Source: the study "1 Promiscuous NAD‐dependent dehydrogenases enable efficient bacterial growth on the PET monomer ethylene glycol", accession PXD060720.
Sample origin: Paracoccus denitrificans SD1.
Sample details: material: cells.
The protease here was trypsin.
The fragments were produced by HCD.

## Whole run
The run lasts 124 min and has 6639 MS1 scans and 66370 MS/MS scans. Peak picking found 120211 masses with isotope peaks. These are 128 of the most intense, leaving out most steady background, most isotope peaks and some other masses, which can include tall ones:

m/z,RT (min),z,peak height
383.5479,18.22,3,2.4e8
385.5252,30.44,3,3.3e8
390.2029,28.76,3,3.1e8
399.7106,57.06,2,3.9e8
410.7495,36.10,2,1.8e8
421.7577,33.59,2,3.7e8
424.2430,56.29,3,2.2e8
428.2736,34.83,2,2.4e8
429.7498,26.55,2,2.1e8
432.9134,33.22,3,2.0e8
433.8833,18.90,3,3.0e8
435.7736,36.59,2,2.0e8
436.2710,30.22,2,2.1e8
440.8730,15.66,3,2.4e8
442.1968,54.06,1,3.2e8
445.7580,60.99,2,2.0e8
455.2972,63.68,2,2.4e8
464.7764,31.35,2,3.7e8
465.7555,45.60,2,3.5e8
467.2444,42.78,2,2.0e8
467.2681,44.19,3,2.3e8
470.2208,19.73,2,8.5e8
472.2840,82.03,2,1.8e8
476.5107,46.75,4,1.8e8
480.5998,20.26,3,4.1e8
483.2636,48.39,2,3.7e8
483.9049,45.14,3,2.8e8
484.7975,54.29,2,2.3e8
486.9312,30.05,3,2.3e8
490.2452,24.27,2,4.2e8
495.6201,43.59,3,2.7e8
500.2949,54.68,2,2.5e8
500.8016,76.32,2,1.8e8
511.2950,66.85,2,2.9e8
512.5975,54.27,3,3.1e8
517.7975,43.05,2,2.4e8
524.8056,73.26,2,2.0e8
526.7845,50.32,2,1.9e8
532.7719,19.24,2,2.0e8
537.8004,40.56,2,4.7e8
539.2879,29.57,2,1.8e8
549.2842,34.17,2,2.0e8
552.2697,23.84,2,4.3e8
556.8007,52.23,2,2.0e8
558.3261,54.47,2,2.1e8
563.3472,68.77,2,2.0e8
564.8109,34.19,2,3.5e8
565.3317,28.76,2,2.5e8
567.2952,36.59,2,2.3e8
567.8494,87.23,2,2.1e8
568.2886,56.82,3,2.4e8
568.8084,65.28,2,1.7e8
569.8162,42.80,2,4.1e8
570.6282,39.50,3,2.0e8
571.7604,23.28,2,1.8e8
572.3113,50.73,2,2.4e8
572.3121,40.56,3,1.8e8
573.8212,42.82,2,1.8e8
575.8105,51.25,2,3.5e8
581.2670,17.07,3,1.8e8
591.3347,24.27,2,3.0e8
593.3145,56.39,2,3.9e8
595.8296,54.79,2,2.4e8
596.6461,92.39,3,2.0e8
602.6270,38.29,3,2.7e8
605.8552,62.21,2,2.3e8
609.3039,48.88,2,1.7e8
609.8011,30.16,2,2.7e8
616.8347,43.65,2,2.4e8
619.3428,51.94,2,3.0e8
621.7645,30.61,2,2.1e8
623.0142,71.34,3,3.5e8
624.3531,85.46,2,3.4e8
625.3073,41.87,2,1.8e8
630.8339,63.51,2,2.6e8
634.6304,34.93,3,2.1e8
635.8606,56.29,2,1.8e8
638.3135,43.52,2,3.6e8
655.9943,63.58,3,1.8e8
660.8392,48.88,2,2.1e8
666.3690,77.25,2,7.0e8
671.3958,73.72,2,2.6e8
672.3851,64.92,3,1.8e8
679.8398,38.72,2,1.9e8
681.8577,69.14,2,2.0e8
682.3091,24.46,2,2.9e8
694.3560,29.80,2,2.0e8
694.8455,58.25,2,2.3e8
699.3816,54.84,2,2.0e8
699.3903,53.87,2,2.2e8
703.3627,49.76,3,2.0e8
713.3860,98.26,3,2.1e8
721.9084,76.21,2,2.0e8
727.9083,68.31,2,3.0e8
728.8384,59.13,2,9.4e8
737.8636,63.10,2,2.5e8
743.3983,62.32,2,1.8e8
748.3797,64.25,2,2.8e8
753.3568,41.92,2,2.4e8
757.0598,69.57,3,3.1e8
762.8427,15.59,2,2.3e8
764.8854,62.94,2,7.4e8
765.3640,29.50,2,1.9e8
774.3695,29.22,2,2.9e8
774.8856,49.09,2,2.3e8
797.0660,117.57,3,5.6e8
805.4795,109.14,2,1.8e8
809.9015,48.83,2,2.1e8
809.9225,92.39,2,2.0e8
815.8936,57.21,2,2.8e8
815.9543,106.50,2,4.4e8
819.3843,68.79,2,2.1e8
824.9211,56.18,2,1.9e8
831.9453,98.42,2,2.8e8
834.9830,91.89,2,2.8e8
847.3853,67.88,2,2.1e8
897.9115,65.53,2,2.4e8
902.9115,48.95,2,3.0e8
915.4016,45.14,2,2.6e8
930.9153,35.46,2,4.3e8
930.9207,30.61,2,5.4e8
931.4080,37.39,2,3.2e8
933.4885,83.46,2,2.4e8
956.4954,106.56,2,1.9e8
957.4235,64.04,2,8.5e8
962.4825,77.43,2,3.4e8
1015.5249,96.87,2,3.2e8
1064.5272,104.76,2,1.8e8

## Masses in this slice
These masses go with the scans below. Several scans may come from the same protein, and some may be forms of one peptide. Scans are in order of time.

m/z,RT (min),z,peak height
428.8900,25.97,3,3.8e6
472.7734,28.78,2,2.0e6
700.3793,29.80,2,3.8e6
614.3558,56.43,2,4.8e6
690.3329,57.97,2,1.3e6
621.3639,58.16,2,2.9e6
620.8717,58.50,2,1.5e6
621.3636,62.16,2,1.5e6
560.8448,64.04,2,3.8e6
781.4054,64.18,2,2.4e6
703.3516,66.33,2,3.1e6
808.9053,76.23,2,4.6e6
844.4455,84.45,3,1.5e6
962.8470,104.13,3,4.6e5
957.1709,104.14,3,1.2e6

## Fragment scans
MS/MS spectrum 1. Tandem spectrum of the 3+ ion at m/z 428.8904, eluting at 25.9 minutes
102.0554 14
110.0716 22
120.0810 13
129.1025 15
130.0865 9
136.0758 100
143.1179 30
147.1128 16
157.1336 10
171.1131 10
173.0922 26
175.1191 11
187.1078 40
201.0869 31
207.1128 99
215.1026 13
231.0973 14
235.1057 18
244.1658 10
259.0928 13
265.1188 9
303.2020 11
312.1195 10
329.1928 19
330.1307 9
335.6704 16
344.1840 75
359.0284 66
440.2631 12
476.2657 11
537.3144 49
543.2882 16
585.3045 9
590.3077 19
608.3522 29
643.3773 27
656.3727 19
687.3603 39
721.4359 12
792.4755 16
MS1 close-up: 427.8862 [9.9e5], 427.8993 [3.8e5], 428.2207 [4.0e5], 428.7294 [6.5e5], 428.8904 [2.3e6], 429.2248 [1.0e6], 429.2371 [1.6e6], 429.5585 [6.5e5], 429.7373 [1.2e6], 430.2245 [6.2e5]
Ion assignments:
102.0554	imm(E)
110.0716	imm(H)
129.1025	y1-H2O
130.0865	y1-NH3
136.0758	imm(Y)
147.1128	y1
207.1128	a2
235.1057	b2
303.2020	y3
312.1195	int(EEA-H2O)
330.1307	int(EEA)
440.2631	y4
537.3144	y5
608.3522	y6
721.4359	y7
792.4755	y8
Putative peptide: AYEEALAPHGVK (confident)
From: Glutamate 5-kinase (proB, A1B9C7)

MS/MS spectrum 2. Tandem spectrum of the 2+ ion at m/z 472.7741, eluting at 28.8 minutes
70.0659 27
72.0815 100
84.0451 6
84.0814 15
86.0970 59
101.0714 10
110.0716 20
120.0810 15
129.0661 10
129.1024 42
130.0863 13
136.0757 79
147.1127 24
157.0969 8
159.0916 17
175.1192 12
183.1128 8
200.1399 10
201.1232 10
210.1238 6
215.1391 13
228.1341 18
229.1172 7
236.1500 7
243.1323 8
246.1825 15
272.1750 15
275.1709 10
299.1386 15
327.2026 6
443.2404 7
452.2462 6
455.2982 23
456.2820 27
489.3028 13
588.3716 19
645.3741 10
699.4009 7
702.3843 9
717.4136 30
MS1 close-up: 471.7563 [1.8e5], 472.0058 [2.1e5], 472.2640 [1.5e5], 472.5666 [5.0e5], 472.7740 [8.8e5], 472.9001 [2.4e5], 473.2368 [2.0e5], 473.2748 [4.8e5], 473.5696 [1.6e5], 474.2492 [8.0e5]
Ion assignments:
70.0659	imm(P)
84.0814	imm(K-NH3)
86.0970	imm(L/I)
129.1024	y1-H2O
130.0863	y1-NH3
147.1127	y1
159.0916	imm(W)
272.1750	a2
645.3741	y6
Putative peptide: WIAAMKPK (unlikely); or TVAGADLAVK (unlikely)
Another sequence also explains some of the peaks.
From: Glutamate 5-kinase (proB, A1B9C7), if the peptide is right

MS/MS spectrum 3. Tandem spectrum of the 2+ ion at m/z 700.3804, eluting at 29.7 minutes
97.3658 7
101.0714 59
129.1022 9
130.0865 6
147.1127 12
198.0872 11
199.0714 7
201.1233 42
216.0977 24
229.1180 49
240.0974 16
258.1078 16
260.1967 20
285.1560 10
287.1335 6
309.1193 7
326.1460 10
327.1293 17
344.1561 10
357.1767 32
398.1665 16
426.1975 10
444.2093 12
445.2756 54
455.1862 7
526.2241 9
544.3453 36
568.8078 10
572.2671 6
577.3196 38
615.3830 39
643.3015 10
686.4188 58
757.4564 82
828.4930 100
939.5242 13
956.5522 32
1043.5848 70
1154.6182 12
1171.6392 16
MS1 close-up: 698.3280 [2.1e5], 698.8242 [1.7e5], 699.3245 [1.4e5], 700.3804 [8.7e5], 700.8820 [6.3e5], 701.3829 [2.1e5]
Ion assignments:
101.0714	imm(Q)
129.1022	y1-H2O
130.0865	y1-NH3
147.1127	y1
198.0872	int(QS-H2O)
201.1233	a2
216.0977	int(QS)
229.1180	b2
240.0974	int(EQ-H2O)
258.1078	int(EQ)
260.1967	y2
285.1560	int(VGQ)
287.1335	int(SQA)
326.1460	int(QSQ-H2O)
344.1561	int(QSQ)
357.1767	b3
426.1975	b4-H2O
444.2093	b4
445.2756	y4
544.3453	y5
572.2671	b5
577.3196	y12-H2O^2+
615.3830	y6
643.3015	b6
686.4188	y7
757.4564	y8
828.4930	y9
939.5242	y10-NH3
956.5522	y10
1043.5848	y11
1154.6182	y12-NH3
1171.6392	y12
Putative peptide: VEQSQAAAAVGQIK (confident)
From: Glutamate 5-kinase (proB, A1B9C7)

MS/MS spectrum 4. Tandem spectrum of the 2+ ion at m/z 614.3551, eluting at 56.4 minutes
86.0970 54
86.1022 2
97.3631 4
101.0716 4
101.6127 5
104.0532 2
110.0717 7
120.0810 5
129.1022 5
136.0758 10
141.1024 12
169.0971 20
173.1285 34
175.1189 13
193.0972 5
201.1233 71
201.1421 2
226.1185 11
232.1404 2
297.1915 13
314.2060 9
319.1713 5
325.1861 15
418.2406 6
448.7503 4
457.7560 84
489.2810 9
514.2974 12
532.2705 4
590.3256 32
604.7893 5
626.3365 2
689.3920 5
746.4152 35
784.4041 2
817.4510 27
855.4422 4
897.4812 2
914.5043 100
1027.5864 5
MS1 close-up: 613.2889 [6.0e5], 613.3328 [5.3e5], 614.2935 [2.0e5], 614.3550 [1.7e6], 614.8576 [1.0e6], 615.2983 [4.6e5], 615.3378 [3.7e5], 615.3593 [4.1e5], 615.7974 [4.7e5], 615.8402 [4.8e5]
Ion assignments:
86.0970	imm(L/I)
141.1024	int(PA-CO)
169.0971	int(PA)
173.1285	a2
175.1189	y1
201.1233	b2
226.1185	int(PAG)
232.1404	y2
314.2060	b3
319.1713	y3
325.1861	int(PAGV)
418.2406	y4
448.7503	y10-H2O^2+
457.7560	y10^2+
489.2810	y5
514.2974	y11^2+
590.3256	y6
689.3920	y7
746.4152	y8
817.4510	y9
897.4812	y10-NH3
914.5043	y10
1027.5864	y11
Putative peptide: SLLPAGVTAVSGR (confident)
From: Glutamate 5-kinase (proB, A1B9C7)

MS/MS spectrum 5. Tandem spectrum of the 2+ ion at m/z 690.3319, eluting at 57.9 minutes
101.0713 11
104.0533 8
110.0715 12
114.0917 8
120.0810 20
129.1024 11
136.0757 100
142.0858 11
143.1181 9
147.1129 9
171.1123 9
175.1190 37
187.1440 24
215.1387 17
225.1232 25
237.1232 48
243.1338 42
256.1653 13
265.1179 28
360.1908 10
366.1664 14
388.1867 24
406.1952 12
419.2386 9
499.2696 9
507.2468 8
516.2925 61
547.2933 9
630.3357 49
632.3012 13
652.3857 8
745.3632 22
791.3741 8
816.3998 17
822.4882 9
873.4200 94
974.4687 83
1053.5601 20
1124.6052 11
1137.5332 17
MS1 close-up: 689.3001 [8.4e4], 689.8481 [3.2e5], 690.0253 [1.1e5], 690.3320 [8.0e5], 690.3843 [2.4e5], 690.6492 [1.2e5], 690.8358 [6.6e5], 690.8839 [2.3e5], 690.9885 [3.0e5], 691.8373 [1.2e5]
Ion assignments:
114.0917	a1
120.0810	imm(F)
136.0757	imm(Y)
142.0858	b1
175.1190	y1
215.1387	a2
225.1232	b2-H2O
237.1232	int(TY-CO)
243.1338	b2
265.1179	int(TY)
366.1664	int(TYT)
388.1867	b3-H2O
406.1952	b3
419.2386	y3
499.2696	y4-NH3
507.2468	b4
516.2925	y4
630.3357	y5
745.3632	y6
816.3998	y7
873.4200	y8
974.4687	y9
1137.5332	y10
Putative peptide: [Acetyl]-VTYTGADNPPFR (confident)
From: L-asparagine ABC transporter membrane protein / L-glutamine ABC transporter membrane protein / L-glutamate ABC transporter membrane protein / L-aspartate ABC transporter membrane protein (Pden_0794, A1B062)

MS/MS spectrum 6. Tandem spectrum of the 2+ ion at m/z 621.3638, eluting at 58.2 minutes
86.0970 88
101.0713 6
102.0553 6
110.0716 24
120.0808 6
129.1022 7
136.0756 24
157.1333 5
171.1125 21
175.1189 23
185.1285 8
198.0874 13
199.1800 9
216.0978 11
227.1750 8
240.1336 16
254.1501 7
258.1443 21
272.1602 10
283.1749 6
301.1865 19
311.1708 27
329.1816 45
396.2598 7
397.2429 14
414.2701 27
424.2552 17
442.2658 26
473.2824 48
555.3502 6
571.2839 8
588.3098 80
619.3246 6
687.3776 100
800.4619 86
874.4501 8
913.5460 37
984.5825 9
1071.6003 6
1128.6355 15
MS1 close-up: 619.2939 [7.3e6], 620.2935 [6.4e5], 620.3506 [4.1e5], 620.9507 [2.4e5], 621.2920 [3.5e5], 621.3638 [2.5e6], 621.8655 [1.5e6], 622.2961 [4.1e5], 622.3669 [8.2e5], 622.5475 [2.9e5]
Ion assignments:
86.0970	imm(L/I)
157.1333	int(AL-CO)
171.1125	b2
175.1189	y1
185.1285	int(AL)
198.0874	int(GSA-H2O)
199.1800	int(LL-CO)
216.0978	int(GSA)
227.1750	int(LL)
240.1336	b3-H2O
254.1501	int(SAL-H2O)
258.1443	b3
272.1602	int(SAL)
301.1865	a4
311.1708	b4-H2O
329.1816	b4
414.2701	a5
424.2552	b5-H2O
442.2658	b5
473.2824	y5
555.3502	b6
571.2839	y6-NH3
588.3098	y6
687.3776	y7
800.4619	y8
913.5460	y9
984.5825	y10
1128.6355	y12
Putative peptide: IGSALLVN[Deamidated]GAGLR (confident)
From: Glutamate 5-kinase (proB, A1B9C7)

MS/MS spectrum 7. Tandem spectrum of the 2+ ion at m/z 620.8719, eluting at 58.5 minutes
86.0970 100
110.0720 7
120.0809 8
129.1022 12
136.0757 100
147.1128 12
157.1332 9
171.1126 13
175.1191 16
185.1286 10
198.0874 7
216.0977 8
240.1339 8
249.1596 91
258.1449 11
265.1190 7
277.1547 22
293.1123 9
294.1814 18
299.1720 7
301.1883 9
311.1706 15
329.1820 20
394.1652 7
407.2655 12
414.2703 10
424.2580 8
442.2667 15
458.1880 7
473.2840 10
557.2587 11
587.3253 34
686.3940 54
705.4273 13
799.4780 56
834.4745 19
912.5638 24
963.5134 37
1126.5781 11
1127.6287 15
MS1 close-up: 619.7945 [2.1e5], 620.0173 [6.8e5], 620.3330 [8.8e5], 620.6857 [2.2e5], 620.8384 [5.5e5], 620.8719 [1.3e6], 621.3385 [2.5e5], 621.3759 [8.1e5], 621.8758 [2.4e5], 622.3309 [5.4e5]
Against scan 6, the neutral mass is about 0.98 Da lighter. The peaks in common include that scan's b2, b3, b4, b5, y1 and y5. Moved by the same mass: that scan's y6 to 587.3253, y7 to 686.3940, y8 to 799.4780, y9 to 912.5638.
Ion assignments:
86.0970	imm(L/I)
157.1332	int(AL-CO)
171.1126	b2
175.1191	y1
185.1286	int(AL)
198.0874	int(GSA-H2O)
216.0977	int(GSA)
240.1339	b3-H2O
258.1449	b3
299.1720	int(GAGL)
301.1883	a4
311.1706	b4-H2O
329.1820	b4
414.2703	a5
424.2580	b5-H2O
442.2667	b5
473.2840	y5
587.3253	y6
686.3940	y7
799.4780	y8
912.5638	y9
Putative peptide: IGSALLVNGAGLR (confident)
From: Glutamate 5-kinase (proB, A1B9C7)
Apparently also in the isolation window: LYEEAQVIFK (2+), giving y1 147.1128, b2 277.1547, y2 294.1814, y3 407.2655, y6 705.4273, y7 834.4745, y8 963.5134, y9 1126.5781

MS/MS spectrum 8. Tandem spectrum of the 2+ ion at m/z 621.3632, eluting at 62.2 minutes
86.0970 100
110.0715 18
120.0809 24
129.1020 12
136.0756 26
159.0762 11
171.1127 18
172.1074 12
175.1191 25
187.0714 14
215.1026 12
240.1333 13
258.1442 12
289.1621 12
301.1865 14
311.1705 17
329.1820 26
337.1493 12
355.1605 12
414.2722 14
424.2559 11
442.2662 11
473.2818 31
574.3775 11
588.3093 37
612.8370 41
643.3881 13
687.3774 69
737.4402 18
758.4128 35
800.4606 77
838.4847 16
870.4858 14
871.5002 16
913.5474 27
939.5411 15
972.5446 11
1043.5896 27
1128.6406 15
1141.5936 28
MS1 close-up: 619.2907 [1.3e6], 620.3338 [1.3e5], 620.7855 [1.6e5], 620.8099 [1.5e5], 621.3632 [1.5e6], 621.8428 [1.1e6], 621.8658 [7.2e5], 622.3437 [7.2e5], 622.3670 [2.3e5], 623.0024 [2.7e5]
Same precursor as scan 6, but 4 min later. The peaks in common include that scan's b5, y1, y5, y6, y7, y8, y9 and y12.
Ion assignments:
86.0970	imm(L/I)
159.0762	int(SA)
171.1127	b2
175.1191	y1
215.1026	int(VN[Deamidated])
240.1333	b3-H2O
258.1442	b3
301.1865	a4
311.1705	b4-H2O
329.1820	b4
414.2722	a5
424.2559	b5-H2O
442.2662	b5
473.2818	y5
588.3093	y6
687.3774	y7
800.4606	y8
913.5474	y9
1128.6406	y12
Putative peptide: IGSALLVN[Deamidated]GAGLR (confident)
From: Glutamate 5-kinase (proB, A1B9C7)

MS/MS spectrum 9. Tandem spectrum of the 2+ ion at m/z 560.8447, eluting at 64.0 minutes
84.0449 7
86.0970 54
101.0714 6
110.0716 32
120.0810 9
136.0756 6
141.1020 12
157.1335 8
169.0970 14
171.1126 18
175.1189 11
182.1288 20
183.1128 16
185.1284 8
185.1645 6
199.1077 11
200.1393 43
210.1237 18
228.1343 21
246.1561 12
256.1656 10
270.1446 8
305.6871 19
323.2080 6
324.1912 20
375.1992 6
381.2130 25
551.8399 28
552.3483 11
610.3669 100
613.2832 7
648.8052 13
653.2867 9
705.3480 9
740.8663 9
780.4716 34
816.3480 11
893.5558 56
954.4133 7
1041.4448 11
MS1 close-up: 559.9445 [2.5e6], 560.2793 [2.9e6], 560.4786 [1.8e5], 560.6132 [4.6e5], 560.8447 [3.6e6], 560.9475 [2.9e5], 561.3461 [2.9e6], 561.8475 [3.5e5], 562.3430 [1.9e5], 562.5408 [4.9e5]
Ion assignments:
84.0449	imm(Q-NH3)
86.0970	imm(L/I)
101.0714	a1
141.1020	int(PA-CO)
169.0970	int(PA)
171.1126	int(LG)
175.1189	y1
200.1393	a2
210.1237	b2-H2O
228.1343	b2
305.6871	y6^2+
323.2080	b3-H2O
324.1912	b3-NH3
381.2130	b4-NH3
551.8399	precursor-H2O^2+
610.3669	y6
780.4716	y8
893.5558	y9
Putative peptide: QVLGLPAGPLR (probable)
From: Glutamate 5-kinase (proB, A1B9C7)
Apparently also in the isolation window: TPALAALSHYYDEAR (3+), giving b2 199.1077, y2 246.1561, b3 270.1446, y3 375.1992, y5 653.2867, y6 816.3480

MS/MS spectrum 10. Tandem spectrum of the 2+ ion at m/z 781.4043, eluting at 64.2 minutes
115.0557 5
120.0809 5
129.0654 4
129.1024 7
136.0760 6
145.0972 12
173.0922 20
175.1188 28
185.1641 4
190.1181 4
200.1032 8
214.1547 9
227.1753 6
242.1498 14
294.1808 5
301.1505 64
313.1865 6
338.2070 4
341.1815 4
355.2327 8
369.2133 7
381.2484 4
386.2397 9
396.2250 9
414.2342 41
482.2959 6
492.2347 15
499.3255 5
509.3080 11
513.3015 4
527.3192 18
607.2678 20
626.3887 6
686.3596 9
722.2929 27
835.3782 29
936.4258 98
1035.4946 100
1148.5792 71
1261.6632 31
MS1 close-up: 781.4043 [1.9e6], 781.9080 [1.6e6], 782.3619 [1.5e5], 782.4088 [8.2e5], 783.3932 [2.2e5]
Ion assignments:
145.0972	a2
173.0922	b2
175.1188	y1
200.1032	int(AQ)
214.1547	int(QL-CO)
227.1753	int(LL)
242.1498	int(QL)
301.1505	b3
313.1865	int(AQL)
355.2327	int(QLL)
386.2397	a4
396.2250	b4-H2O
414.2342	b4
499.3255	a5
509.3080	b5-H2O
527.3192	b5
607.2678	y5
626.3887	b6
686.3596	y12-H2O^2+
722.2929	y6
835.3782	y7
936.4258	y8
1035.4946	y9
1148.5792	y10
1261.6632	y11
Putative peptide: TAQLLVTLDDTTDR (confident)
From: Glutamate 5-kinase (proB, A1B9C7)

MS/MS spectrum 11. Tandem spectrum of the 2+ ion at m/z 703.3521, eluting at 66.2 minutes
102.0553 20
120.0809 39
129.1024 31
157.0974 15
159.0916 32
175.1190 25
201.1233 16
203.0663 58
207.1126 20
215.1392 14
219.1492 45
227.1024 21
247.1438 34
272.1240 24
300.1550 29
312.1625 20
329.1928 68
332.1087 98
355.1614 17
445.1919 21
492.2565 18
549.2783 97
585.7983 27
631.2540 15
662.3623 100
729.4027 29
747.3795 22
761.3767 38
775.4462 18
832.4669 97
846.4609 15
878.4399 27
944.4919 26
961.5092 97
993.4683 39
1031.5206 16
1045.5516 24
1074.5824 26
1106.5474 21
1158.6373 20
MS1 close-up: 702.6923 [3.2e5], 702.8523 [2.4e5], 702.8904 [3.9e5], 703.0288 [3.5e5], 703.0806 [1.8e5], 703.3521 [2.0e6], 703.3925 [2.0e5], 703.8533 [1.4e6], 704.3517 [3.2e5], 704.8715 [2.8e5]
Ion assignments:
102.0553	imm(E)
175.1190	y1
203.0663	b2
300.1550	int(IEG)
329.1928	y3
332.1087	b3
445.1919	b4
492.2565	y4
549.2783	y5
631.2540	b6
662.3623	y6
775.4462	y7
832.4669	y8
944.4919	y9-NH3
961.5092	y9
Putative peptide: SDEIEGILGYPGR (confident)
From: Glutamate 5-kinase (proB, A1B9C7)

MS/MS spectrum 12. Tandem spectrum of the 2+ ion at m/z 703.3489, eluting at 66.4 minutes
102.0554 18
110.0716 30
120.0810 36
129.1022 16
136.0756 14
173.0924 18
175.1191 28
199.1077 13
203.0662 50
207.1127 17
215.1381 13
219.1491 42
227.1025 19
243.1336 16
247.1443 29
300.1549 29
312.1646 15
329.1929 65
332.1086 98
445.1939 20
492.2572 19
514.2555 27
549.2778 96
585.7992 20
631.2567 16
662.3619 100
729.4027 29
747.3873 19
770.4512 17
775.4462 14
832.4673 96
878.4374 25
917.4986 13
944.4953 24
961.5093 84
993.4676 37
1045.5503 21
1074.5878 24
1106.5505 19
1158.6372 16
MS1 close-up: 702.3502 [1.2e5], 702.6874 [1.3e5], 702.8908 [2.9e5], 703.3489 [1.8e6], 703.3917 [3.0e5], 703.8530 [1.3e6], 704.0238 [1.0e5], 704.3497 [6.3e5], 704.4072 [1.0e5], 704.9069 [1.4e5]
The same precursor as scan 11 and at about the same time. Recurring here: scan 11's y1, y3, y4, y5, y6, y7, y8 and y9.
Ion assignments:
102.0554	imm(E)
136.0756	imm(Y)
175.1191	y1
203.0662	b2
215.1381	int(EI-CO)
243.1336	int(EI)
300.1549	int(IEG)
312.1646	y3-NH3
329.1929	y3
332.1086	b3
445.1939	b4
492.2572	y4
549.2778	y5
631.2567	b6
662.3619	y6
775.4462	y7
832.4673	y8
961.5093	y9
1074.5878	y10
Putative peptide: SDEIEGILGYPGR (confident)
From: Glutamate 5-kinase (proB, A1B9C7)

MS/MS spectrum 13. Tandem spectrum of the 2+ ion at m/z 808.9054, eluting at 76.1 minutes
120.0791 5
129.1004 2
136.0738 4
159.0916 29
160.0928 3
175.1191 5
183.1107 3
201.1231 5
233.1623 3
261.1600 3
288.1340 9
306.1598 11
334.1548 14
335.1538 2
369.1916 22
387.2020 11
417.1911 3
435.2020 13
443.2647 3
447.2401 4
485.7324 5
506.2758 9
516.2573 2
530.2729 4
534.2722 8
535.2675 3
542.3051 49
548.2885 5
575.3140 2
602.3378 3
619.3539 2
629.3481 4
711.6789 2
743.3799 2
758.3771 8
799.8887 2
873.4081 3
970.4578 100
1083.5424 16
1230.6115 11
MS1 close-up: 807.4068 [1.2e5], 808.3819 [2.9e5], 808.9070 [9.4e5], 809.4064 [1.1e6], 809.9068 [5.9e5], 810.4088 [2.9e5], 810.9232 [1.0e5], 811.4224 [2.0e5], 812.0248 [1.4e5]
Ion assignments:
120.0791	imm(F)
159.0916	imm(W)
160.0928	imm(W) isotope
175.1191	y1
183.1107	b2-H2O
201.1231	b2
233.1623	int(FL-CO)
261.1600	int(FL)
288.1340	int(TW)
306.1598	int(WF-CO)
334.1548	int(WF)
369.1916	b3-H2O
387.2020	b3
417.1911	int(TWF-H2O)
435.2020	int(TWF)
447.2401	int(WFL)
485.7324	y9^2+
506.2758	a4
516.2573	b4-H2O
534.2722	b4
542.3051	y5
548.2885	int(TWFL)
629.3481	b5-H2O
758.3771	y7
873.4081	y8
970.4578	y9
1083.5424	y10
1230.6115	y11
Putative peptide: VTWFLPDTDPQAAR (confident)
From: Glutamate 5-kinase (proB, A1B9C7)

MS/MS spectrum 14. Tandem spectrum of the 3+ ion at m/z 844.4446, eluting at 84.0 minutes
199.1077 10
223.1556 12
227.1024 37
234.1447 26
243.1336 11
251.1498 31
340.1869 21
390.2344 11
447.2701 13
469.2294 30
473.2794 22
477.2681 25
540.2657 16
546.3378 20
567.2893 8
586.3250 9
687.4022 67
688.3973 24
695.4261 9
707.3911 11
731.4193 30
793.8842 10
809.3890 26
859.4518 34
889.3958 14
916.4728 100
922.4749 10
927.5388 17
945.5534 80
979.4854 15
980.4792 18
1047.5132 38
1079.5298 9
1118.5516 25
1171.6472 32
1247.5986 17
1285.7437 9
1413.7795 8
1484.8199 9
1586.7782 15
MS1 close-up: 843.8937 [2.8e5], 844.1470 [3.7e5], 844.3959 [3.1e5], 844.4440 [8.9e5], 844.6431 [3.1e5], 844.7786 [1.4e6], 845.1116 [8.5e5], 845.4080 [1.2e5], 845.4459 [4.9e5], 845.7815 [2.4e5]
Ion assignments:
199.1077	int(TP)
223.1556	a2
227.1024	int(PE)
234.1447	y2
243.1336	int(EI)
251.1498	b2
340.1869	int(PEI)
390.2344	y4
447.2701	b4
469.2294	int(PEIE)
473.2794	b9^2+
477.2681	y5
540.2657	int(PEIEA)
546.3378	b5
586.3250	b11^2+
687.4022	y7
707.3911	b13^2+
731.4193	b7
793.8842	y16^2+
859.4518	y9
916.4728	y10
927.5388	b9-H2O
945.5534	b9
1047.5132	y11
1118.5516	y12
1171.6472	b11
1247.5986	y13
1413.7795	b13
1484.8199	b14
1586.7782	y16
Putative peptide: HLPVVGQITPEIEAMGGDPISGVSK (confident)
From: Glutamate 5-kinase (proB, A1B9C7)

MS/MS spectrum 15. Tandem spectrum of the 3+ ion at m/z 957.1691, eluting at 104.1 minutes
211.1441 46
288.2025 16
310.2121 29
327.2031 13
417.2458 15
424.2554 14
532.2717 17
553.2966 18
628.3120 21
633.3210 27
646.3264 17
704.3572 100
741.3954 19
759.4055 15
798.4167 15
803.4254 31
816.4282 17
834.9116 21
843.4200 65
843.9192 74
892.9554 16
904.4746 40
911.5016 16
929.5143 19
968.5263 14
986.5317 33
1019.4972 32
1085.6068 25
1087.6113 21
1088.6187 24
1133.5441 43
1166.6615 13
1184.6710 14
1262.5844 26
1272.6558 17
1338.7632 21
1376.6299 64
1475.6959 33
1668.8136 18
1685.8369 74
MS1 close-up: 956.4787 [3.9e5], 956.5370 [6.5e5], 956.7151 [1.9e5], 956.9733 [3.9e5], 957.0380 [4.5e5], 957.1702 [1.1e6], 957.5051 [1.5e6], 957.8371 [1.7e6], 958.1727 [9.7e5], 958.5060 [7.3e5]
Ion assignments:
211.1441	int(PI)
288.2025	y2
310.2121	int(VPI)
327.2031	int(IVN)
417.2458	y3
424.2554	int(PIVN)
532.2717	y4
553.2966	int(PIVNE)
628.3120	b6-H2O
633.3210	y5
646.3264	b6
704.3572	y6
741.3954	b7-H2O
759.4055	b7
798.4167	b8-H2O
803.4254	y7
816.4282	b8
834.9116	y15-NH3^2+
843.4200	y15^2+
843.9192	y15^2+ isotope
892.9554	y16^2+
904.4746	y8
911.5016	b9-H2O
929.5143	b9
968.5263	b10-H2O
986.5317	b10
1019.4972	y9
1085.6068	b11
1133.5441	y10
1166.6615	b12-H2O
1184.6710	b12
1262.5844	y11
1376.6299	y12
1475.6959	y13
1668.8136	y15-NH3
1685.8369	y15
Putative peptide: ATMQTLLGLGVVPIVNENDTVATDEIR (confident)
From: Glutamate 5-kinase (proB, A1B9C7)

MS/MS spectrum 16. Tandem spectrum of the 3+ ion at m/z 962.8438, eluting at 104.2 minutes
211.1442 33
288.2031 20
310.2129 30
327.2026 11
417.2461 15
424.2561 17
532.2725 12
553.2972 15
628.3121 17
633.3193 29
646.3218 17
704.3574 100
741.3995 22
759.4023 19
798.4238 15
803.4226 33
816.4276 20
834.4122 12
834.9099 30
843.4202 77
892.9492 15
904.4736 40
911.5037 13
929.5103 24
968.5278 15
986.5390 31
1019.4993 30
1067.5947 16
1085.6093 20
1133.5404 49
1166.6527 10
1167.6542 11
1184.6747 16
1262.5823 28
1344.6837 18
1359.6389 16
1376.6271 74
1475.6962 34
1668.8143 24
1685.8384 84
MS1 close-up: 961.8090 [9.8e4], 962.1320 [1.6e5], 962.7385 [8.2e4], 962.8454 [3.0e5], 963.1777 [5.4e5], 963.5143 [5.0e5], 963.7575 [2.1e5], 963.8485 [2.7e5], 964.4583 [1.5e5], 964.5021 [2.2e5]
Ion assignments:
288.2031	y2
327.2026	int(IVN)
417.2461	y3
532.2725	y4
628.3121	b6-H2O
633.3193	y5
646.3218	b6
704.3574	y6
741.3995	b7-H2O
759.4023	b7
798.4238	b8-H2O
803.4226	y7
816.4276	b8
904.4736	y8
911.5037	b9-H2O
929.5103	b9
968.5278	b10-H2O
986.5390	b10
1019.4993	y9
1067.5947	b11-H2O
1085.6093	b11
1133.5404	y10
1166.6527	b12-H2O
1167.6542	b12-H2O isotope
1184.6747	b12
1262.5823	y11
1376.6271	y12
1475.6962	y13
Putative peptide: ATMQTLLGLGVVP[Oxidation]IVNENDTVATDEIR at M+1 (probable)
From: Glutamate 5-kinase (proB, A1B9C7)

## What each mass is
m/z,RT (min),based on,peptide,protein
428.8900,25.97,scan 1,AYEEALAPHGVK,proB
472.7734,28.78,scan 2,WIAAMKPK (only a guess),"proB, if the peptide is right"
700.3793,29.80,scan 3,VEQSQAAAAVGQIK,proB
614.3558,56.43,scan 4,SLLPAGVTAVSGR,proB
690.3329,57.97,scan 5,[Acetyl]-VTYTGADNPPFR,L-asparagine ABC transporter membrane protein / L-glutamine ABC transporter membrane protein / L-glutamate ABC transporter membrane protein / L-aspartate ABC transporter membrane protein (A1B062)
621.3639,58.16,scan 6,IGSALLVN[Deamidated]GAGLR,proB
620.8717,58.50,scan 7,IGSALLVNGAGLR,proB
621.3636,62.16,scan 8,IGSALLVN[Deamidated]GAGLR,proB
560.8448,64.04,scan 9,QVLGLPAGPLR,proB
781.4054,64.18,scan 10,TAQLLVTLDDTTDR,proB
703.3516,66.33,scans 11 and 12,SDEIEGILGYPGR,proB
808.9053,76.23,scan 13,VTWFLPDTDPQAAR,proB
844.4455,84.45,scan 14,HLPVVGQITPEIEAMGGDPISGVSK,proB
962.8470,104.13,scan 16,ATMQTLLGLGVVP[Oxidation]IVNENDTVATDEIR at M+1,proB
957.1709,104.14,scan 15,ATMQTLLGLGVVPIVNENDTVATDEIR,proB

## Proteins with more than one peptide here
- Scans 1, 3, 4, 6, 7, 8, 9, 10, 11, 12, 13, 14, 15 and 16: 10 peptides of Glutamate 5-kinase (proB, A1B9C7). These scans cover residues 18-30, 64-88, 92-117, 125-151, 193-217, 257-270, 298-310 and 347-359 of its 370 residues. Scan 2 may belong here too.